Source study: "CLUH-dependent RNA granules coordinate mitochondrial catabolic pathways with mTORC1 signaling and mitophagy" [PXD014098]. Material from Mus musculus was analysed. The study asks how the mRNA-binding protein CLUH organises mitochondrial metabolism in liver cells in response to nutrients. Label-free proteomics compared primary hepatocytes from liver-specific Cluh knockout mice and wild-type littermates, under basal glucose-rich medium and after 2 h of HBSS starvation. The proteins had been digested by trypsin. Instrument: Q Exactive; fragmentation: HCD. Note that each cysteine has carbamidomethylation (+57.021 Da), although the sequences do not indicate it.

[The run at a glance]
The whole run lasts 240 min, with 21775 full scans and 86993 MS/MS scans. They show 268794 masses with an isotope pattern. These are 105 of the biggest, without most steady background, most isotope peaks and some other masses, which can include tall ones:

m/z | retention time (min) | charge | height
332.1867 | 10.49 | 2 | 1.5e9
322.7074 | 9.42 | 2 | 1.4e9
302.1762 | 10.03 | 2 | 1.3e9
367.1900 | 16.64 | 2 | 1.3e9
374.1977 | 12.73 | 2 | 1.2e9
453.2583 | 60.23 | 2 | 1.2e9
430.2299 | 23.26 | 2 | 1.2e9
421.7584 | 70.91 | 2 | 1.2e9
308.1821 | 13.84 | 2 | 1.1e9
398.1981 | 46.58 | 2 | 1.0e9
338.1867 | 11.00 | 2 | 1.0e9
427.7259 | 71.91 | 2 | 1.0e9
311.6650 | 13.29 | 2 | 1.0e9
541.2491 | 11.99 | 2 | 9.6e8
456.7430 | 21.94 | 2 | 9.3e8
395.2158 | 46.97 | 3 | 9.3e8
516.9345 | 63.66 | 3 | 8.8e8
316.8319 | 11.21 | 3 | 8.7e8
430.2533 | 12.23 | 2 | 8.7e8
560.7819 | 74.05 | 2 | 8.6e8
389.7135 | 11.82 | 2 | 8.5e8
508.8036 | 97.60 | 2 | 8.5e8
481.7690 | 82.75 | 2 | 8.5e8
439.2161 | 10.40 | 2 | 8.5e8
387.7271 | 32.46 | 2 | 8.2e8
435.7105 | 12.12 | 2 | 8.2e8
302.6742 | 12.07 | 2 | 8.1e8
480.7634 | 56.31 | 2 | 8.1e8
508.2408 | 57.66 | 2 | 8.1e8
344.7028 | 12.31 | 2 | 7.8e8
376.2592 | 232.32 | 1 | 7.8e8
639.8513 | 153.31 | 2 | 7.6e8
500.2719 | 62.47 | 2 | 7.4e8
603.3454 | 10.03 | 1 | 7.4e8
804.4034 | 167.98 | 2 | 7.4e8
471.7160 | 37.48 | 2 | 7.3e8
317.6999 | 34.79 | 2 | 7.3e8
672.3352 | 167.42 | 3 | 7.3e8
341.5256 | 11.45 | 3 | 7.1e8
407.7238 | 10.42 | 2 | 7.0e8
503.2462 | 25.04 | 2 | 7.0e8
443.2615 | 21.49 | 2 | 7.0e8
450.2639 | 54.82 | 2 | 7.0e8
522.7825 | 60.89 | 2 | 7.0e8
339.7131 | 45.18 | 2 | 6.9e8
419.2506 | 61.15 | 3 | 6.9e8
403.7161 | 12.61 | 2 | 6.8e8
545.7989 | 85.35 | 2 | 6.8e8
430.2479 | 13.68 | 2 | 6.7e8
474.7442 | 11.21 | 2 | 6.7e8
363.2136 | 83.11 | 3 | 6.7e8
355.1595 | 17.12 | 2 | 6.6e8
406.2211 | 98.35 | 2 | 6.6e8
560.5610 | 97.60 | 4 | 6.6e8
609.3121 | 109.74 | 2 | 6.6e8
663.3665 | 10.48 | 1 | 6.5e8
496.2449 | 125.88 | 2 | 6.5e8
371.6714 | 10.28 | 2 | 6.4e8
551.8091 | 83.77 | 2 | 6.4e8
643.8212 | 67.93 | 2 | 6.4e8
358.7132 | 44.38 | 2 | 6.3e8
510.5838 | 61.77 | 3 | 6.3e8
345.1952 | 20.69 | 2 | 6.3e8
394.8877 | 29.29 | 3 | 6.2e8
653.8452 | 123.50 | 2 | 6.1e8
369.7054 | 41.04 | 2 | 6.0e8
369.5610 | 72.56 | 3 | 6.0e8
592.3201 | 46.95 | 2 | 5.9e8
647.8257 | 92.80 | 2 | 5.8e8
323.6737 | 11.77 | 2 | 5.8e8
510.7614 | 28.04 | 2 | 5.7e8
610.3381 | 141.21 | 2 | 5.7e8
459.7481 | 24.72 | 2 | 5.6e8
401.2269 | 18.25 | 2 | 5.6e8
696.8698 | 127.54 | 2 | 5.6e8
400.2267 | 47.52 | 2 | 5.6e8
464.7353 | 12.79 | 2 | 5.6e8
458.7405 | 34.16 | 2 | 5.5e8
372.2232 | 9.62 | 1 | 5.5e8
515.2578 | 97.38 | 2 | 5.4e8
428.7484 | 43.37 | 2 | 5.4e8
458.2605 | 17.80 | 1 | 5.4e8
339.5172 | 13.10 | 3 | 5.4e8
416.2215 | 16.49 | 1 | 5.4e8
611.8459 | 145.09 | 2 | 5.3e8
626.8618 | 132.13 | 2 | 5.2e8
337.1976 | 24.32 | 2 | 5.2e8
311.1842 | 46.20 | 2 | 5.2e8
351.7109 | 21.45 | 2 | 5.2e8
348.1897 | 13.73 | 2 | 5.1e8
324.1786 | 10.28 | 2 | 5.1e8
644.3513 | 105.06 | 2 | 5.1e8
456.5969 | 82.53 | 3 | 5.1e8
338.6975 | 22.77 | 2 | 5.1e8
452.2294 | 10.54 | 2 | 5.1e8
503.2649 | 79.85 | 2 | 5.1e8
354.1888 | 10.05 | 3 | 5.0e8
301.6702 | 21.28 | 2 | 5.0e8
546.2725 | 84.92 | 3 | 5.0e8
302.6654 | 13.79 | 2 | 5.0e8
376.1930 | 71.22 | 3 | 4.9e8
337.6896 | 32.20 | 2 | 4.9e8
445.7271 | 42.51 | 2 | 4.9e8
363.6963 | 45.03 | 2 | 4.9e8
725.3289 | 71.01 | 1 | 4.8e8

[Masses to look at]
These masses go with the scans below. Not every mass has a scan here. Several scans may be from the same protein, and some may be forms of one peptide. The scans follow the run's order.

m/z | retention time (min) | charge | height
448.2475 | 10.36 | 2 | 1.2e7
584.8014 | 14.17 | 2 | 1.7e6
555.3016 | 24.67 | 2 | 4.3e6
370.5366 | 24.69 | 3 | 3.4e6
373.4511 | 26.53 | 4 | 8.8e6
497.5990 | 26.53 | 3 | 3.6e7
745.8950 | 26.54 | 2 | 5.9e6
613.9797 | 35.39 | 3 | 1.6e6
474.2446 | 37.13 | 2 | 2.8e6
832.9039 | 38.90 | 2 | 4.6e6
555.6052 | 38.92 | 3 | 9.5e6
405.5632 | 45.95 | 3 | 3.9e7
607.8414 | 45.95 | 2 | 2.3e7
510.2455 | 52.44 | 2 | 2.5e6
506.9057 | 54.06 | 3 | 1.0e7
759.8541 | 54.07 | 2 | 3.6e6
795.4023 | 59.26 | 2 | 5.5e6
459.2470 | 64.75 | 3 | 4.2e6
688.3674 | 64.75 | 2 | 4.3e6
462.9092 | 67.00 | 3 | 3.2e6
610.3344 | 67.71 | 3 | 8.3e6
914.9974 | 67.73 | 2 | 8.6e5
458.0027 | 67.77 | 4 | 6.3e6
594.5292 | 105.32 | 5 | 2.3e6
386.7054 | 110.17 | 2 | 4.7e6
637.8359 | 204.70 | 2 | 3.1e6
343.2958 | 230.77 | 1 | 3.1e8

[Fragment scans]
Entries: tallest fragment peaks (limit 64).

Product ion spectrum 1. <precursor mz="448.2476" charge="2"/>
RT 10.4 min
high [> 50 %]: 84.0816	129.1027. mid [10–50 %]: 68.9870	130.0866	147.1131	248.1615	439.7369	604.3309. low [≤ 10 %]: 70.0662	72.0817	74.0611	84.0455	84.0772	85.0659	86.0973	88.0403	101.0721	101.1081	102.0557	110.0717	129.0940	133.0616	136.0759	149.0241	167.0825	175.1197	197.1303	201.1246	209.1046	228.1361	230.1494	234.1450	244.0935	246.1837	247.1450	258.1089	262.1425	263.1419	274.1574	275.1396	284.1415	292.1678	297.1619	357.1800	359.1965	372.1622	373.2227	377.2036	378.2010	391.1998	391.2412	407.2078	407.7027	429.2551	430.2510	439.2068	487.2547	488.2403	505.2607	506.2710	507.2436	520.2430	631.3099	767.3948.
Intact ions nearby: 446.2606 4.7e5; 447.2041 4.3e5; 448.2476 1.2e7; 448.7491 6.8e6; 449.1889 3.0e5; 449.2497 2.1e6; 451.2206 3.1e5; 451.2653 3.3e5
Likeliest peptide: KYVQETK 0.99
Annotation: 72.0817 immonium V, 74.0611 immonium T, 84.0455 immonium E-H2O, 84.0816 immonium K-NH3, 101.0721 immonium Q, 101.1081 a1, 102.0557 immonium E, 129.1027 y1-H2O, 130.0866 y1-NH3, 136.0759 immonium Y, 147.1131 y1, 230.1494 y2-H2O, 248.1615 y2, 274.1574 b2-H2O, 275.1396 b2-NH3, 292.1678 b2, 357.1800 int(VQE), 359.1965 y3-H2O, 373.2227 b3-H2O, 377.2036 y3, 391.1998 int(YVQ), 439.7369 p-NH3²⁺, 487.2547 y4-H2O, 488.2403 y4-NH3, 505.2607 y4, 520.2430 int(YVQE), 604.3309 y5, 631.3099 b5-NH3, 767.3948 y6

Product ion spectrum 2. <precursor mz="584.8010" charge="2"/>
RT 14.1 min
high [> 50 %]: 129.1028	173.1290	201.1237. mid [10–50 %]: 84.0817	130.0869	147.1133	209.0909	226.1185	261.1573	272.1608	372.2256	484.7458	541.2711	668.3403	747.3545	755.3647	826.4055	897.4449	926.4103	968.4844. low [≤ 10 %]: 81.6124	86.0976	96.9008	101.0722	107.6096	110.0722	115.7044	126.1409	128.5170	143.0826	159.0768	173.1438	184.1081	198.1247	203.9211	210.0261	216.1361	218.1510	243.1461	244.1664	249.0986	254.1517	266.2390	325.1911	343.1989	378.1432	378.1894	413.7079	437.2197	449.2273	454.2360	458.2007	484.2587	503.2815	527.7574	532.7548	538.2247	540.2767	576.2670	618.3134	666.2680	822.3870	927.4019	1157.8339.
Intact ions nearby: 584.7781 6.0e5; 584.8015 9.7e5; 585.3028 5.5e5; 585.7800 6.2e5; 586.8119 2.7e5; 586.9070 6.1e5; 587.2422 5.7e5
Likeliest peptide: none found

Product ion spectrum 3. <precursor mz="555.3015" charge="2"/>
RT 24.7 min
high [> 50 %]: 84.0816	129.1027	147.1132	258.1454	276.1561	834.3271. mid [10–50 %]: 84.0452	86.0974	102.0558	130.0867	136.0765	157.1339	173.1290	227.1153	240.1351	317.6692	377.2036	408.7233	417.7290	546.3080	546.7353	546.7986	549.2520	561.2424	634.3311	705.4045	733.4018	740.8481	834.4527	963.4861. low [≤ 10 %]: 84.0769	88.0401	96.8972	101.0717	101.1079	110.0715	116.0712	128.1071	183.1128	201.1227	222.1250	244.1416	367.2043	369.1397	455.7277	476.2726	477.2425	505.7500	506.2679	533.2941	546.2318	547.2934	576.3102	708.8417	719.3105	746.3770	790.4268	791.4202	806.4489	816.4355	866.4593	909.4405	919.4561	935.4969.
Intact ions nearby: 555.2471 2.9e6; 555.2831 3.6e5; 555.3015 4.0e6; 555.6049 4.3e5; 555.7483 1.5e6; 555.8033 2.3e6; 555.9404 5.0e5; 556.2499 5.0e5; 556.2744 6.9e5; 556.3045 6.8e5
Likeliest peptide: SRVYQVTEK 0.99
Annotation: 84.0452 immonium E-H2O, 84.0816 immonium K-NH3, 101.0717 immonium Q, 101.1079 immonium K, 102.0558 immonium E, 129.1027 y1-H2O, 130.0867 y1-NH3, 136.0765 immonium Y, 147.1132 y1, 173.1290 int(VT-CO), 183.1128 int(VT-H2O), 201.1227 int(VT), 227.1153 b2-NH3, 244.1416 b2, 258.1454 y2-H2O, 276.1561 y2, 317.6692 b5²⁺, 367.2043 b6²⁺, 377.2036 y3, 408.7233 b7-H2O²⁺, 417.7290 b7²⁺, 476.2726 y4, 506.2679 b4, 634.3311 b5, 705.4045 a6, 733.4018 b6, 806.4489 a7, 816.4355 b7-H2O, 834.4527 b7, 866.4593 y7, 935.4969 a8, 963.4861 b8

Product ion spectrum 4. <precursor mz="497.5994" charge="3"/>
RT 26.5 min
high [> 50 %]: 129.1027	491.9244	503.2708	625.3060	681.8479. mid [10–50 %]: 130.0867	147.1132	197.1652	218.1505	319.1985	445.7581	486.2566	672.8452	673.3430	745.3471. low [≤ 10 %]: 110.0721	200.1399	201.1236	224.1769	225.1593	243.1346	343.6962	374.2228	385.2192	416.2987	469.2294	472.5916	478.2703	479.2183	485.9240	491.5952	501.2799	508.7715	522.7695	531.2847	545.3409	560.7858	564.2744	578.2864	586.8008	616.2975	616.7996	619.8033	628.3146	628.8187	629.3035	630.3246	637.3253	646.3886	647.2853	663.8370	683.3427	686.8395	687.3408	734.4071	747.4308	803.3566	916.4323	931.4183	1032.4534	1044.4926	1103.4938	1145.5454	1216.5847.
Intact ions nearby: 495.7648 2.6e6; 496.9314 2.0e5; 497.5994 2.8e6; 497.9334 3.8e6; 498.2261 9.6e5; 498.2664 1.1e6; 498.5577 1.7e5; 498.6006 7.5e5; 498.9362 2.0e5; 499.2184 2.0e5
Likeliest peptide: KLEDDRSSLQTAK 0.99
Annotation: 129.1027 y1-H2O, 130.0867 y1-NH3, 147.1132 y1, 200.1399 y2-H2O, 201.1236 y2-NH3, 218.1505 y2, 224.1769 b2-H2O, 225.1593 b2-NH3, 243.1346 int(LE), 319.1985 y3, 445.7581 y8²⁺, 469.2294 b4-NH3, 486.2566 b4, 491.5952 p-H2O³⁺, 491.9244 p-NH3³⁺, 503.2708 y9²⁺, 522.7695 b9²⁺, 560.7858 y10²⁺, 578.2864 b10-NH3²⁺, 586.8008 b10²⁺, 616.2975 y11-H2O²⁺, 616.7996 y11-H2O²⁺ 13C, 625.3060 y11²⁺, 628.3146 b11-H2O²⁺, 628.8187 b11-H2O²⁺ 13C, 637.3253 b11²⁺, 663.8370 b12-H2O²⁺, 672.8452 b12²⁺, 673.3430 b12²⁺ 13C, 681.8479 y12²⁺, 734.4071 y7

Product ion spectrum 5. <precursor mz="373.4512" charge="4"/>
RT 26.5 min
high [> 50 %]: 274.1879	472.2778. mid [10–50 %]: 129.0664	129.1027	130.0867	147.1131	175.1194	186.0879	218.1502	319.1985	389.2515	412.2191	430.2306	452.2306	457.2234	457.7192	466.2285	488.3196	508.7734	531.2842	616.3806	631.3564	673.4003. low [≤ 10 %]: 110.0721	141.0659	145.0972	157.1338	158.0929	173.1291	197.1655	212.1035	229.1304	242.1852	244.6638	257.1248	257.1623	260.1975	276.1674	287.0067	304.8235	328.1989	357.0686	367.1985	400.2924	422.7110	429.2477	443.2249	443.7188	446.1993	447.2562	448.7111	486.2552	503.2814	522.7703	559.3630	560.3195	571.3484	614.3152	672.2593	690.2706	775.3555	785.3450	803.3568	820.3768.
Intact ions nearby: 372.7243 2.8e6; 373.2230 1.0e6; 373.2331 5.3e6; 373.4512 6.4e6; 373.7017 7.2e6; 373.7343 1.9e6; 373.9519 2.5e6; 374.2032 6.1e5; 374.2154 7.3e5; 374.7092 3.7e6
The same neutral mass as scan 4, in a different charge state and at about the same time. The peaks in common include that scan's b4, b9²⁺, y1, y2 and y3.
Likeliest peptide: KLEDDRSSLQTAK 0.99
Annotation: 129.1027 y1-H2O, 130.0867 y1-NH3, 147.1131 y1, 218.1502 y2, 242.1852 b2, 319.1985 y3, 422.7110 b7²⁺, 429.2477 y4-H2O, 430.2306 y4-NH3, 446.1993 int(DRSS), 447.2562 y4, 457.2234 b8-H2O²⁺, 457.7192 b8-NH3²⁺, 466.2285 b8²⁺, 486.2552 b4, 522.7703 b9²⁺

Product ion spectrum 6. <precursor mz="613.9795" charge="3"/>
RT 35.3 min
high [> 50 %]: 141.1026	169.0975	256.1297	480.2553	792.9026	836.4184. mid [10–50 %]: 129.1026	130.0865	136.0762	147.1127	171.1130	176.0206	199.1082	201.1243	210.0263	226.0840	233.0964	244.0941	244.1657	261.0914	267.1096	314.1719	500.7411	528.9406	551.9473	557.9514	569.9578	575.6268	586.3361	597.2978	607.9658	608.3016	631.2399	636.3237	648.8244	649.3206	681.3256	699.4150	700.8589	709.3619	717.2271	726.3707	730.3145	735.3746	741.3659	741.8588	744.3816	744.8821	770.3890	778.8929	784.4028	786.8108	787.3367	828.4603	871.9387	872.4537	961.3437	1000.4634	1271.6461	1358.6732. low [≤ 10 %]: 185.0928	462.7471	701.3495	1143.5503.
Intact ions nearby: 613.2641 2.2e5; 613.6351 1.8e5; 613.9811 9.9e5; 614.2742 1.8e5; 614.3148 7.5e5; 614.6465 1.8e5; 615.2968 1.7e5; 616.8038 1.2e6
Likeliest peptide: PASPSSVQDRSQASKPTP 0.90
Annotation: 141.1026 a2, 169.0975 b2, 199.1082 y2-H2O, 256.1297 b3, 314.1719 y3, 528.9406 y15³⁺, 557.9514 y16³⁺, 608.3016 p-NH3³⁺, 700.8589 y13²⁺, 735.3746 y14-H2O²⁺, 744.3816 y14²⁺, 744.8821 y14²⁺ 13C, 792.9026 y15²⁺, 836.4184 y16²⁺, 871.9387 y17²⁺

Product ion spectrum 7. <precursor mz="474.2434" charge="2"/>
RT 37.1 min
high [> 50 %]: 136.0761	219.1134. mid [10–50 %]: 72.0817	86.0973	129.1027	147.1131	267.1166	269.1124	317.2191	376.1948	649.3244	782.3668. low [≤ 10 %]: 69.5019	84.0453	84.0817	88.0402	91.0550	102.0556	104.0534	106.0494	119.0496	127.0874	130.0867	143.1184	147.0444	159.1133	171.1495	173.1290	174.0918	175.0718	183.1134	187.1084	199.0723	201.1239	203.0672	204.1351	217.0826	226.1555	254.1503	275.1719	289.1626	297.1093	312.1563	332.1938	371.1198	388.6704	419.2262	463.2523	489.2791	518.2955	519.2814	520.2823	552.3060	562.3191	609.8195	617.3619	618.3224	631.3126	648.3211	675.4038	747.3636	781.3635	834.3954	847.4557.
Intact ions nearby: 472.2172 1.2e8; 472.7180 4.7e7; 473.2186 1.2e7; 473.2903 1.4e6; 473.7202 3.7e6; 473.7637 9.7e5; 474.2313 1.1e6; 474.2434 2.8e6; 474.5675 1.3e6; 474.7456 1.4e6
Likeliest peptide: LSEELSGGR 0.99
Annotation: 84.0453 immonium E-H2O, 86.0973 immonium L/I, 102.0556 immonium E, 173.1290 a2, 183.1134 b2-H2O, 201.1239 b2, 289.1626 y3, 312.1563 b3-H2O, 376.1948 y4, 489.2791 y5, 618.3224 y6, 747.3636 y7, 834.3954 y8
Probable co-eluting peptide: DSDCRAVVVSGAGK/3 at m/z 474.23, with 147.1131 y1, 203.0672 b2, 204.1351 y2, 275.1719 y3, 332.1938 y4, 419.2262 y5, 518.2955 y6, 617.3619 y7

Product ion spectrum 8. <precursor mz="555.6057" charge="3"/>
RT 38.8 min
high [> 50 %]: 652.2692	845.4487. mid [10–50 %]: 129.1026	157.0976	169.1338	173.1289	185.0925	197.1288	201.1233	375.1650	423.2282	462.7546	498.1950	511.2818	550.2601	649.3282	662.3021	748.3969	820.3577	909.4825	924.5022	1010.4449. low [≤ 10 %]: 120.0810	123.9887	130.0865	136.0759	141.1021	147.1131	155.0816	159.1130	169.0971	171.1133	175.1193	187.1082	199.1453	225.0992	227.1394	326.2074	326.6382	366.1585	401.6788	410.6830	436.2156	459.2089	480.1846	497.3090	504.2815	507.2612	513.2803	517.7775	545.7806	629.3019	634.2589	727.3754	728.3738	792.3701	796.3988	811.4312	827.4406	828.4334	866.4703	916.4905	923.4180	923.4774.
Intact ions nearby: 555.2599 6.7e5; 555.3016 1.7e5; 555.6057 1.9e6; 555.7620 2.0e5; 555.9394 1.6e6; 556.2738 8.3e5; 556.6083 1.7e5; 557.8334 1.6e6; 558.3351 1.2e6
Likeliest peptide: HSASDPGPAPVVNSSSR 0.99
Annotation: 141.1021 int(PA-CO), 155.0816 int(PG), 169.0971 int(PA), 169.1338 int(PV-CO), 175.1193 y1, 197.1288 int(PV), 199.1453 int(VV), 225.0992 b2, 326.6382 b7²⁺, 366.1585 b8-H2O²⁺, 375.1650 b8²⁺, 401.6788 b9-H2O²⁺, 410.6830 b9²⁺, 423.2282 y8²⁺, 436.2156 y4, 459.2089 b10²⁺, 480.1846 b5-H2O, 498.1950 b5, 550.2601 y5, 634.2589 b7-H2O, 649.3282 y6, 652.2692 b7, 748.3969 y7, 792.3701 a9, 820.3577 b9, 827.4406 y8-H2O, 845.4487 y8, 916.4905 y9

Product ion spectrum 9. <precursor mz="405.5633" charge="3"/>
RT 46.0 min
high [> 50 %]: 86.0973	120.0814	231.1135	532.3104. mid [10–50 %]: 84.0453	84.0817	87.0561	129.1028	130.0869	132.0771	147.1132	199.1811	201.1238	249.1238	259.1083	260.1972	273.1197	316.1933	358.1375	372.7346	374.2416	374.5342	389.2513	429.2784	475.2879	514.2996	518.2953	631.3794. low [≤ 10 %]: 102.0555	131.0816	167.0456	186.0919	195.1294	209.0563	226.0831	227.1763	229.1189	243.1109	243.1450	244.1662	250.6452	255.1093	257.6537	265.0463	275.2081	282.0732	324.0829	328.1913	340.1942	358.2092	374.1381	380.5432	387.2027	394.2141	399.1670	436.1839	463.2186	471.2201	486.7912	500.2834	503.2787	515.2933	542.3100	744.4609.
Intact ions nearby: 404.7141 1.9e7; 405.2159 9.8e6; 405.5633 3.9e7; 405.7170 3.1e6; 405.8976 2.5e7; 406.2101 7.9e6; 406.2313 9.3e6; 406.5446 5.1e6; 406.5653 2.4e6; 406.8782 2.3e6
Likeliest peptide: NQDLILENKK 0.99
Annotation: 84.0453 immonium E-H2O, 84.0817 immonium K-NH3, 86.0973 immonium L/I, 87.0561 a1, 102.0555 immonium E, 129.1028 y1-H2O, 130.0869 y1-NH3, 147.1132 y1, 195.1294 y3²⁺, 226.0831 b2-NH3, 243.1109 b2, 250.6452 y4-H2O²⁺, 275.2081 y2, 316.1933 y5²⁺, 358.1375 b3, 372.7346 y6²⁺, 389.2513 y3, 429.2784 y7²⁺, 471.2201 b4, 486.7912 y8²⁺, 500.2834 y4-H2O, 518.2953 y4, 542.3100 y9-NH3²⁺, 631.3794 y5, 744.4609 y6

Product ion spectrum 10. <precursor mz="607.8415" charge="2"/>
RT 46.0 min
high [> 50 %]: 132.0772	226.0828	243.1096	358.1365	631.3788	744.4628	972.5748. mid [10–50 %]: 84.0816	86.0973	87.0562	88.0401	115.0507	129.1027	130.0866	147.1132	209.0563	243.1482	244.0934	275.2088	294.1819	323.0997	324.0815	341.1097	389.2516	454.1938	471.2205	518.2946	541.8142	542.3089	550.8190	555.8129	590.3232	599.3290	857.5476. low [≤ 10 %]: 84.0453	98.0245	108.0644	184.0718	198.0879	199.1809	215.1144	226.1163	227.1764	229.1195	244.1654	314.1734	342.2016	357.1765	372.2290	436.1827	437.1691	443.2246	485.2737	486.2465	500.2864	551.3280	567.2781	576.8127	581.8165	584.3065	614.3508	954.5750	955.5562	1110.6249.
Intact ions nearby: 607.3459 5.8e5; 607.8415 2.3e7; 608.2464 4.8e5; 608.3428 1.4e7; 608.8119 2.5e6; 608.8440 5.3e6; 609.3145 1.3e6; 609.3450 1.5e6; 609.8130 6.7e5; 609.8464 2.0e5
Same neutral mass as scan 9, at another charge and at about the same time. Shared peaks include scan 9's b3, b4, y1, y2, y3, y4, y5 and y6.
Likeliest peptide: NQDLILENKK 0.99
Annotation: 84.0453 immonium E-H2O, 84.0816 immonium K-NH3, 86.0973 immonium L/I, 87.0562 a1, 88.0401 immonium D, 129.1027 y1-H2O, 130.0866 y1-NH3, 147.1132 y1, 199.1809 int(LI-CO), 215.1144 a2, 226.0828 b2-NH3, 227.1764 int(LI), 229.1195 int(DL), 243.1096 b2, 243.1482 int(NK), 244.0934 int(QD), 275.2088 y2, 341.1097 b3-NH3, 342.2016 int(DLI), 357.1765 int(QDL), 358.1365 b3, 372.2290 y3-NH3, 389.2516 y3, 443.2246 a4, 454.1938 b4-NH3, 471.2205 b4, 485.2737 int(LENK), 500.2864 y4-H2O, 518.2946 y4, 541.8142 y9-H2O²⁺, 542.3089 y9-NH3²⁺, 550.8190 y9²⁺, 567.2781 b5-NH3, 584.3065 b5, 599.3290 p-NH3²⁺, 614.3508 y5-NH3, 631.3788 y5, 744.4628 y6, 857.5476 y7, 955.5562 y8-NH3, 972.5748 y8

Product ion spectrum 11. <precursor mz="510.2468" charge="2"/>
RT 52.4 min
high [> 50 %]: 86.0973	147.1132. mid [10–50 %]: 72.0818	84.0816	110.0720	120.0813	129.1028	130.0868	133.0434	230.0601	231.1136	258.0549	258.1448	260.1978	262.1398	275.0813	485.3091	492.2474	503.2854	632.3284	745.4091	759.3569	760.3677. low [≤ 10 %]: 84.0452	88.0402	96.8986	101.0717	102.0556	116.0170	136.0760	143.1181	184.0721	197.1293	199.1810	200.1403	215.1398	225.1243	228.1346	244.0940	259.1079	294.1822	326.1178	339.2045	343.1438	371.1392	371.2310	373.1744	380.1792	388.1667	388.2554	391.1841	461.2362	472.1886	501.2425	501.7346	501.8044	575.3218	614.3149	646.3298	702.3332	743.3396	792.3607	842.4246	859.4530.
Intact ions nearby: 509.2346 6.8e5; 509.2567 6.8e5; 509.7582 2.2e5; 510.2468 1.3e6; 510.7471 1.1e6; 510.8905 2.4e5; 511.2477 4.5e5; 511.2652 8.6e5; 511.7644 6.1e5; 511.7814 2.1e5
Likeliest peptide: CNLEDQIK 0.99
Annotation: 84.0452 immonium E-H2O, 84.0816 immonium K-NH3, 86.0973 immonium L/I, 88.0402 immonium D, 101.0717 immonium Q, 102.0556 immonium E, 129.1028 y1-H2O, 130.0868 y1-NH3, 133.0434 a1, 147.1132 y1, 200.1403 int(NL-CO), 228.1346 int(NL), 244.0940 int(DQ), 258.0549 b2-NH3, 260.1978 y2, 275.0813 b2, 371.1392 b3-NH3, 371.2310 y3-NH3, 388.1667 b3, 388.2554 y3, 501.2425 p-H2O²⁺, 501.7346 p-NH3²⁺, 503.2854 y4, 614.3149 y5-H2O, 632.3284 y5, 745.4091 y6, 842.4246 y7-NH3, 859.4530 y7

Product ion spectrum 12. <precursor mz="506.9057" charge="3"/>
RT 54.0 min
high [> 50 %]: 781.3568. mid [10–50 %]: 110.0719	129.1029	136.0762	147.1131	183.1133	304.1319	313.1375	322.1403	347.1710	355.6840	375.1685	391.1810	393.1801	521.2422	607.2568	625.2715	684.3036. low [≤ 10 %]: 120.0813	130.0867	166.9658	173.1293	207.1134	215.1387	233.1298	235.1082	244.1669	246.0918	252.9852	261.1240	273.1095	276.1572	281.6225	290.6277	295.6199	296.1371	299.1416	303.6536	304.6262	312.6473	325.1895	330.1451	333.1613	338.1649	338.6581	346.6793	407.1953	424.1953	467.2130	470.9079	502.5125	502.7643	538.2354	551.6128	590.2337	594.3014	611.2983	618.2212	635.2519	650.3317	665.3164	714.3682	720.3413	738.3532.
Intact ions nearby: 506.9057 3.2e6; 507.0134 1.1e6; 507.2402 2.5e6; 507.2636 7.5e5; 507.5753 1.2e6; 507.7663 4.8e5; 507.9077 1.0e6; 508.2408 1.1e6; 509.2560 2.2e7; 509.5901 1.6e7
Likeliest peptide: SAHQNSLPYNMEK 0.99
Annotation: 110.0719 immonium H, 129.1029 y1-H2O, 130.0867 y1-NH3, 136.0762 immonium Y, 147.1131 y1, 246.0918 int(NM), 261.1240 y4²⁺, 276.1572 y2, 296.1371 b3, 304.1319 b6-H2O²⁺, 304.6262 b6-NH3²⁺, 313.1375 b6²⁺, 375.1685 int(PYN), 391.1810 y6²⁺, 407.1953 y3, 424.1953 b4, 521.2422 y4, 538.2354 b5, 607.2568 b6-H2O, 625.2715 b6, 635.2519 int(PYNME), 684.3036 y5, 720.3413 b7-H2O, 738.3532 b7, 781.3568 y6

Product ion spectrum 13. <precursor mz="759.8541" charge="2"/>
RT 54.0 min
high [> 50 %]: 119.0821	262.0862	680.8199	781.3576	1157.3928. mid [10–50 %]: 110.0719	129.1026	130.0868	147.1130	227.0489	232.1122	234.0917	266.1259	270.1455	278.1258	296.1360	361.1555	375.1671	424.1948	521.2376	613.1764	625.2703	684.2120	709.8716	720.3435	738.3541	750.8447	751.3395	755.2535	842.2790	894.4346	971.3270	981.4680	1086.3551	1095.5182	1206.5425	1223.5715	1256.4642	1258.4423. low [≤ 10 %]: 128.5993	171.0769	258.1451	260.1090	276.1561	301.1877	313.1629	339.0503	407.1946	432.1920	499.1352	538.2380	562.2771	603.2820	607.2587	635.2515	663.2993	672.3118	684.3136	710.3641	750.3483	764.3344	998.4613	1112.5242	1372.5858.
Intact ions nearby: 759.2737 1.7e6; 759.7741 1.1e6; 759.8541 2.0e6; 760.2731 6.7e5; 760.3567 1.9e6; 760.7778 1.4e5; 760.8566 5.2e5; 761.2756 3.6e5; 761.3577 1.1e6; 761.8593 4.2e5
Same neutral mass as scan 12, at another charge and at about the same time. Shared peaks include scan 12's b6, b7, y1, y2, y3, y4, y5 and y6.
Likeliest peptide: SAHQNSLPYNMEK 0.99
Annotation: 110.0719 immonium H, 129.1026 y1-H2O, 130.0868 y1-NH3, 147.1130 y1, 258.1451 y2-H2O, 266.1259 int(HQ), 276.1561 y2, 278.1258 b3-H2O, 296.1360 b3, 375.1671 int(PYN), 407.1946 y3, 424.1948 b4, 521.2376 y4, 538.2380 b5, 603.2820 y10-H2O²⁺, 607.2587 b6-H2O, 625.2703 b6, 635.2515 int(PYNME), 672.3118 y11-NH3²⁺, 680.8199 y11²⁺, 684.3136 y5, 710.3641 a7, 720.3435 b7-H2O, 738.3541 b7, 750.8447 p-H2O²⁺, 751.3395 p-NH3²⁺, 764.3344 y6-NH3, 781.3576 y6, 894.4346 y7, 981.4680 y8, 998.4613 b9, 1095.5182 y9, 1112.5242 b10, 1206.5425 y10-NH3, 1223.5715 y10, 1372.5858 b12

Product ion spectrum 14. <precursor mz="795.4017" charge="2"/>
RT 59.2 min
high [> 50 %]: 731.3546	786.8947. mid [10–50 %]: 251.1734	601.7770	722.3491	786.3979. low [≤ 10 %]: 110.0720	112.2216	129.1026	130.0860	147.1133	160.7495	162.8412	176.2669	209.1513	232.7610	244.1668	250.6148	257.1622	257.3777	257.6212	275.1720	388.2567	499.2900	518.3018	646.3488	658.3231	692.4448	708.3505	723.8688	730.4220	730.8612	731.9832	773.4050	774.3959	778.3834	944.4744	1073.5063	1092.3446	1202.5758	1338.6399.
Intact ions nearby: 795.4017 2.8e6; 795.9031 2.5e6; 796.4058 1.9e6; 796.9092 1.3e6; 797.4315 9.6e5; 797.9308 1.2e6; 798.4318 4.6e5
Likeliest peptide: RRIEEMEEELQK 0.80; else another sequence or form 0.20
Annotation: 129.1026 y1-H2O, 130.0860 y1-NH3, 147.1133 y1, 257.1622 y2-H2O, 275.1720 y2, 388.2567 y3, 499.2900 y4-H2O, 601.7770 b9²⁺, 646.3488 y5, 658.3231 b10²⁺, 708.3505 y11-H2O²⁺, 722.3491 b11²⁺, 786.3979 p-H2O²⁺, 786.8947 p-NH3²⁺, 944.4744 b7, 1073.5063 b8

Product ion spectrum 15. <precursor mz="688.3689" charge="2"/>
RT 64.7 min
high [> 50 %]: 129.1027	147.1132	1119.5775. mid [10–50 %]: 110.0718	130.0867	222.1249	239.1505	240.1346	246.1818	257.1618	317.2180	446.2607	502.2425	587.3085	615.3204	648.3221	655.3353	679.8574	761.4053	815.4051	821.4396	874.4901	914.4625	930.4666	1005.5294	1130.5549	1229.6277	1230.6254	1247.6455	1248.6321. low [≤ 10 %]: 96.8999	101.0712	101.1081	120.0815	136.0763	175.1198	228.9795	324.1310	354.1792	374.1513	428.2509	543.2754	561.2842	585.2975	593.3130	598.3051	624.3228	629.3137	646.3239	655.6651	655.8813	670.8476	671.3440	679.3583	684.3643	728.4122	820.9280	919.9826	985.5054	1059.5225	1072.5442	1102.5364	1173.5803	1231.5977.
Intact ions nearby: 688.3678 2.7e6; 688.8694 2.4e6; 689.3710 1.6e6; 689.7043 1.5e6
Likeliest peptide: KQNMILSDEAVK 0.99
Annotation: 101.0712 immonium Q, 101.1081 a1, 129.1027 y1-H2O, 130.0867 y1-NH3, 147.1132 y1, 239.1505 b2-H2O, 240.1346 b2-NH3, 246.1818 y2, 257.1618 b2, 317.2180 y3, 354.1792 b3-NH3, 374.1513 int(QNM), 428.2509 y4-H2O, 446.2607 y4, 502.2425 b4, 543.2754 y5-H2O, 561.2842 y5, 598.3051 b5-NH3, 615.3204 b5, 624.3228 y11²⁺, 648.3221 y6, 679.3583 p-H2O²⁺, 679.8574 p-NH3²⁺, 728.4122 b6, 761.4053 y7, 874.4901 y8, 930.4666 b8, 1005.5294 y9, 1059.5225 b9, 1102.5364 y10-NH3, 1119.5775 y10, 1130.5549 b10, 1229.6277 b11, 1230.6254 y11-NH3, 1247.6455 y11
Probable co-eluting peptide: TTTSAVMVHCLR/2 at m/z 688.35, with 175.1198 y1, 585.2975 y4, 684.3643 y5, 815.4051 y6, 985.5054 y8, 1072.5442 y9

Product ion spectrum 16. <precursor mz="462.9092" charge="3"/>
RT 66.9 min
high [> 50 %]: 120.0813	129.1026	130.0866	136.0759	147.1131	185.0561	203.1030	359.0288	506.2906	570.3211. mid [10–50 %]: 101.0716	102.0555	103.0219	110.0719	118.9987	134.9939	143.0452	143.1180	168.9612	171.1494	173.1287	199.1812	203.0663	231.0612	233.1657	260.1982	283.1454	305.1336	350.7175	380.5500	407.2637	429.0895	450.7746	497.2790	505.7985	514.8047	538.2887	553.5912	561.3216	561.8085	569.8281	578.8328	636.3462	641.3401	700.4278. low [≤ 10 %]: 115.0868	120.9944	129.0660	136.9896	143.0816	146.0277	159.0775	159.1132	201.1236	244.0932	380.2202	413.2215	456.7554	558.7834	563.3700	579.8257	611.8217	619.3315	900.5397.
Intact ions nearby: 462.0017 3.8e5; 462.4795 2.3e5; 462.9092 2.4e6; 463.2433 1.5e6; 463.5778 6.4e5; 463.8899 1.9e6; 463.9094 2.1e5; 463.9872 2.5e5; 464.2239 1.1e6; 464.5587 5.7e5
Likeliest peptide: DDQQSLHRFLK 0.99
Annotation: 101.0716 immonium Q, 110.0719 immonium H, 120.0813 immonium F, 129.1026 y1-H2O, 130.0866 y1-NH3, 147.1131 y1, 173.1287 int(SL-CO), 201.1236 int(SL), 203.0663 a2, 231.0612 b2, 244.0932 int(DQ), 260.1982 y2, 350.7175 y5²⁺, 407.2637 y3, 450.7746 y7²⁺, 505.7985 y8-H2O²⁺, 506.2906 y8-NH3²⁺, 514.8047 y8²⁺, 563.3700 y4, 569.8281 y9-H2O²⁺, 570.3211 y9-NH3²⁺, 578.8328 y9²⁺, 636.3462 y10²⁺, 700.4278 y5, 900.5397 y7

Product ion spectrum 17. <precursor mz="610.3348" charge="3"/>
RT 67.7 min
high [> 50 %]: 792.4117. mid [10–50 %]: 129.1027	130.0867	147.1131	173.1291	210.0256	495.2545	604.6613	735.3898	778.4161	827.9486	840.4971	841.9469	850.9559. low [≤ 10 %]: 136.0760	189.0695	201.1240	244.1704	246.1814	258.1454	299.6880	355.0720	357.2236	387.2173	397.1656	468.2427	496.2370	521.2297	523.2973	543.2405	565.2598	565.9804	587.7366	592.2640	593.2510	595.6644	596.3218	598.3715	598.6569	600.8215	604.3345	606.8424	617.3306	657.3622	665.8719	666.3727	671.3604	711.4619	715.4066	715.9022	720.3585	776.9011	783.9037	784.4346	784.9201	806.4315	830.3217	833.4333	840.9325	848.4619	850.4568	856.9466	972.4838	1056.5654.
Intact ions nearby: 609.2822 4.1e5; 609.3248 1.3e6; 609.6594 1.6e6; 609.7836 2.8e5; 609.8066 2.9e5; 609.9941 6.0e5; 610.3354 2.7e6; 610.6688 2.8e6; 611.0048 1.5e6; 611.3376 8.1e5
Likeliest peptide: SLRLQLESEREQNVK 0.99
Annotation: 129.1027 y1-H2O, 130.0867 y1-NH3, 147.1131 y1, 173.1291 a2, 201.1240 b2, 246.1814 y2, 299.6880 b5²⁺, 357.2236 b3, 387.2173 y6²⁺, 495.2545 y8²⁺, 598.3715 b5, 604.3345 p-H2O³⁺, 604.6613 p-NH3³⁺, 606.8424 b10²⁺, 617.3306 y5, 671.3604 b11²⁺, 735.3898 b12²⁺, 783.9037 b13-NH3²⁺, 792.4117 b13²⁺, 806.4315 y13-NH3²⁺, 833.4333 b14-NH3²⁺, 840.4971 b7, 841.9469 b14²⁺, 972.4838 y8-NH3, 1056.5654 b9

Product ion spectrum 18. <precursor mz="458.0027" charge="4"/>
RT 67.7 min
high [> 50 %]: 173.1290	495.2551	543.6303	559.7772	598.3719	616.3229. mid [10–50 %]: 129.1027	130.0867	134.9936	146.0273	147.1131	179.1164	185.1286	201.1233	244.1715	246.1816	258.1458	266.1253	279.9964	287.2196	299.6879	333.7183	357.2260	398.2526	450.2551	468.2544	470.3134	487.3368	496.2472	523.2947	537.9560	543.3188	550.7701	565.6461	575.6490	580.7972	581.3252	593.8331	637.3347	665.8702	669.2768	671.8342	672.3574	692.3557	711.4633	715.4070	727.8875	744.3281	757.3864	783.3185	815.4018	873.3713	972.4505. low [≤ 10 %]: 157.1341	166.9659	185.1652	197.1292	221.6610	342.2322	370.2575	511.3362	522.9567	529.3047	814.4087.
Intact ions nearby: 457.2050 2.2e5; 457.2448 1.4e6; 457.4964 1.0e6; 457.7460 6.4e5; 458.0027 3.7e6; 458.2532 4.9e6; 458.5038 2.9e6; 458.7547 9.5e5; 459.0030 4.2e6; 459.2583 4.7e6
The same neutral mass as scan 17, at another charge and at about the same time. Shared peaks include that scan's b2, b3, b5, b5²⁺, y1, y2 and y8²⁺.
Likeliest peptide: SLRLQLESEREQNVK 0.99
Annotation: 129.1027 y1-H2O, 130.0867 y1-NH3, 147.1131 y1, 173.1290 a2, 179.1164 b3²⁺, 201.1233 b2, 246.1816 y2, 299.6879 b5²⁺, 357.2260 b3, 398.2526 int(RLQ), 470.3134 b4, 495.2551 y8²⁺, 511.3362 int(LRLQ), 543.6303 y13³⁺, 550.7701 y9-H2O²⁺, 559.7772 y9²⁺, 581.3252 y14³⁺, 598.3719 b5, 616.3229 y10²⁺, 671.8342 y11-NH3²⁺, 727.8875 y12-H2O²⁺

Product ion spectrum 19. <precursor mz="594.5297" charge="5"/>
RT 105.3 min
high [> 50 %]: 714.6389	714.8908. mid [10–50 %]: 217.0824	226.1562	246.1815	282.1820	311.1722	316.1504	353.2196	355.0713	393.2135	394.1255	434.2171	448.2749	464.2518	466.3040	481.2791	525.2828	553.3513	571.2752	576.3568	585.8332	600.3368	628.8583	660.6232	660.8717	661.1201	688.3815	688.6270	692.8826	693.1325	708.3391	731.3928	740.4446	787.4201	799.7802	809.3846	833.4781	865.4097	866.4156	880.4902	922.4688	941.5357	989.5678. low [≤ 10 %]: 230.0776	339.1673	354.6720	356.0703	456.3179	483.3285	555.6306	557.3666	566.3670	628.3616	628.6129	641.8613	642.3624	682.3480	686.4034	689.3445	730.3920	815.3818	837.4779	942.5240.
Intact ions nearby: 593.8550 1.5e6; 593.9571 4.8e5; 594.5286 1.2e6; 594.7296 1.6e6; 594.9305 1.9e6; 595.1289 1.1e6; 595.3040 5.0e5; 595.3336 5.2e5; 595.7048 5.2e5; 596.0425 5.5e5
Likeliest peptide: LSEELSGGRLKPKPIDVQVITHHMQR 0.90
Annotation: 354.6720 y5²⁺, 434.2171 y3, 525.2828 y13³⁺, 571.2752 y4, 585.8332 b11²⁺, 600.3368 y15³⁺, 682.3480 y11²⁺, 708.3391 y5, 787.4201 y13²⁺, 799.7802 y21³⁺, 809.3846 y6, 837.4779 y22³⁺, 880.4902 y23³⁺, 922.4688 y7

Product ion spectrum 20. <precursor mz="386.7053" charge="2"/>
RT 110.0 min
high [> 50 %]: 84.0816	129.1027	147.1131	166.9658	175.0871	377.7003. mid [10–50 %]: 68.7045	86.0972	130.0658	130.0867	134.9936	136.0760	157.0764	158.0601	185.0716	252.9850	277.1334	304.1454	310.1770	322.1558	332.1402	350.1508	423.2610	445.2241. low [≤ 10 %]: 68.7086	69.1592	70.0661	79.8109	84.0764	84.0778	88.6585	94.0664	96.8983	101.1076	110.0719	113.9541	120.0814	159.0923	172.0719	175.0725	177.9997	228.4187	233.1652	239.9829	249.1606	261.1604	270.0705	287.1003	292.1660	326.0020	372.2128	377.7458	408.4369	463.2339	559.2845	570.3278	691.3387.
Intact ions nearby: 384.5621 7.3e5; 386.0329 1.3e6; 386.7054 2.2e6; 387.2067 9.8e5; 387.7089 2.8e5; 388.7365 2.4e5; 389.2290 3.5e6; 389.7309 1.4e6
Likeliest peptide: KDPGMPK 0.30; else another sequence or form 0.70
Annotation: 70.0661 immonium P, 84.0816 immonium K-NH3, 101.1076 a1, 129.1027 y1-H2O, 130.0867 y1-NH3, 147.1131 y1, 377.7003 p-H2O²⁺

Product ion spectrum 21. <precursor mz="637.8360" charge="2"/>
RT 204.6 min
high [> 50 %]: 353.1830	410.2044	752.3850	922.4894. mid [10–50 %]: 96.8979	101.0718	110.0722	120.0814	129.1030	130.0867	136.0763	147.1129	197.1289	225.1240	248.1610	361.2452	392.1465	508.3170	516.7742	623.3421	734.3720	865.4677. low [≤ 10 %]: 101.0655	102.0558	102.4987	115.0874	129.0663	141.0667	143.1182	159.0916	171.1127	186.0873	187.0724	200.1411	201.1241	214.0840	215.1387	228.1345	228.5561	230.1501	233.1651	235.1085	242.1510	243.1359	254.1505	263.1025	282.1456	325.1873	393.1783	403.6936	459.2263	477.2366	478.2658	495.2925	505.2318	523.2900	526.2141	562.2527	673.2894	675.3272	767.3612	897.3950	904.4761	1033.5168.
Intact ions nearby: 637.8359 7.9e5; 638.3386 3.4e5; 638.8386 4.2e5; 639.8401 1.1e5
Likeliest peptide: QGVLPQTDSTTK 0.35; else another sequence or form 0.65
Annotation: 101.0718 a1, 129.1030 y1-H2O, 130.0867 y1-NH3, 147.1129 y1, 186.0873 b2, 230.1501 y2-H2O, 248.1610 y2, 478.2658 b5-NH3, 495.2925 b5

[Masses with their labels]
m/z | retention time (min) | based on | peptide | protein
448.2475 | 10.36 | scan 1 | KYVQETK | Mia3
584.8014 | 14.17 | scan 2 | not assigned | -
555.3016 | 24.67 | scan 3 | SRVYQVTEK | Mia3
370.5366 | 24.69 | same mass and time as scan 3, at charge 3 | SRVYQVTEK | Mia3
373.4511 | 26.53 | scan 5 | KLEDDRSSLQTAK | Mia3
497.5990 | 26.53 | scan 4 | KLEDDRSSLQTAK | Mia3
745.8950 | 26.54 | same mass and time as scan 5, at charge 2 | KLEDDRSSLQTAK | Mia3
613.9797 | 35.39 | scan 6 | PASPSSVQDRSQASKPTP | Mia3
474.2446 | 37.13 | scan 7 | LSEELSGGR | Actr3
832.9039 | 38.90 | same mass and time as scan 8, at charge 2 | HSASDPGPAPVVNSSSR | Mia3
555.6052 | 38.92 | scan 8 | HSASDPGPAPVVNSSSR | Mia3
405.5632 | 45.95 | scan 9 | NQDLILENKK | Mia3
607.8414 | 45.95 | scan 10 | NQDLILENKK | Mia3
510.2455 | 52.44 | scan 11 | CNLEDQIK | Mia3
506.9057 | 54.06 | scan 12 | SAHQNSLPYNMEK | Mia3
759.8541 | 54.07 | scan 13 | SAHQNSLPYNMEK | Mia3
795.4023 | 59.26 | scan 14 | RRIEEMEEELQK (uncertain) | Mia3, if the peptide is right
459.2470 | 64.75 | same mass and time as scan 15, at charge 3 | KQNMILSDEAVK | Mia3
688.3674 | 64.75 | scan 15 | KQNMILSDEAVK | Mia3
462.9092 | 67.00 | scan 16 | DDQQSLHRFLK | Mia3
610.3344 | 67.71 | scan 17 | SLRLQLESEREQNVK | Mia3
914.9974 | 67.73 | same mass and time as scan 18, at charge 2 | SLRLQLESEREQNVK | Mia3
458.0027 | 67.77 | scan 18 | SLRLQLESEREQNVK | Mia3
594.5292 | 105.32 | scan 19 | LSEELSGGRLKPKPIDVQVITHHMQR | Actr3
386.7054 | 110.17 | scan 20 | KDPGMPK (only a guess) | Dhx34, if the peptide is right
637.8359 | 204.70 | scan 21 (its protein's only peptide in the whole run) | QGVLPQTDSTTK (only a guess) | Zfp777, if the peptide is right (rests on one peptide)
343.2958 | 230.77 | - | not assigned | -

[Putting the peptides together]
- Scans 1, 3, 4, 5, 6, 8, 9, 10, 11, 12, 13, 15, 16, 17 and 18: 11 peptides of Transport and Golgi organization protein 1 homolog (Mia3, Q8BI84). These scans cover residues 912-922, 942-954, 1233-1241, 1273-1291, 1312-1336, 1513-1533, 1751-1767 and 1913-1930 of its 1930 residues. Scan 14 may belong here too.
- Scans 7 and 19: 2 peptides of Actin-related protein 3 (Actr3, Q99JY9). These scans cover residues 349-374 of its 418 residues.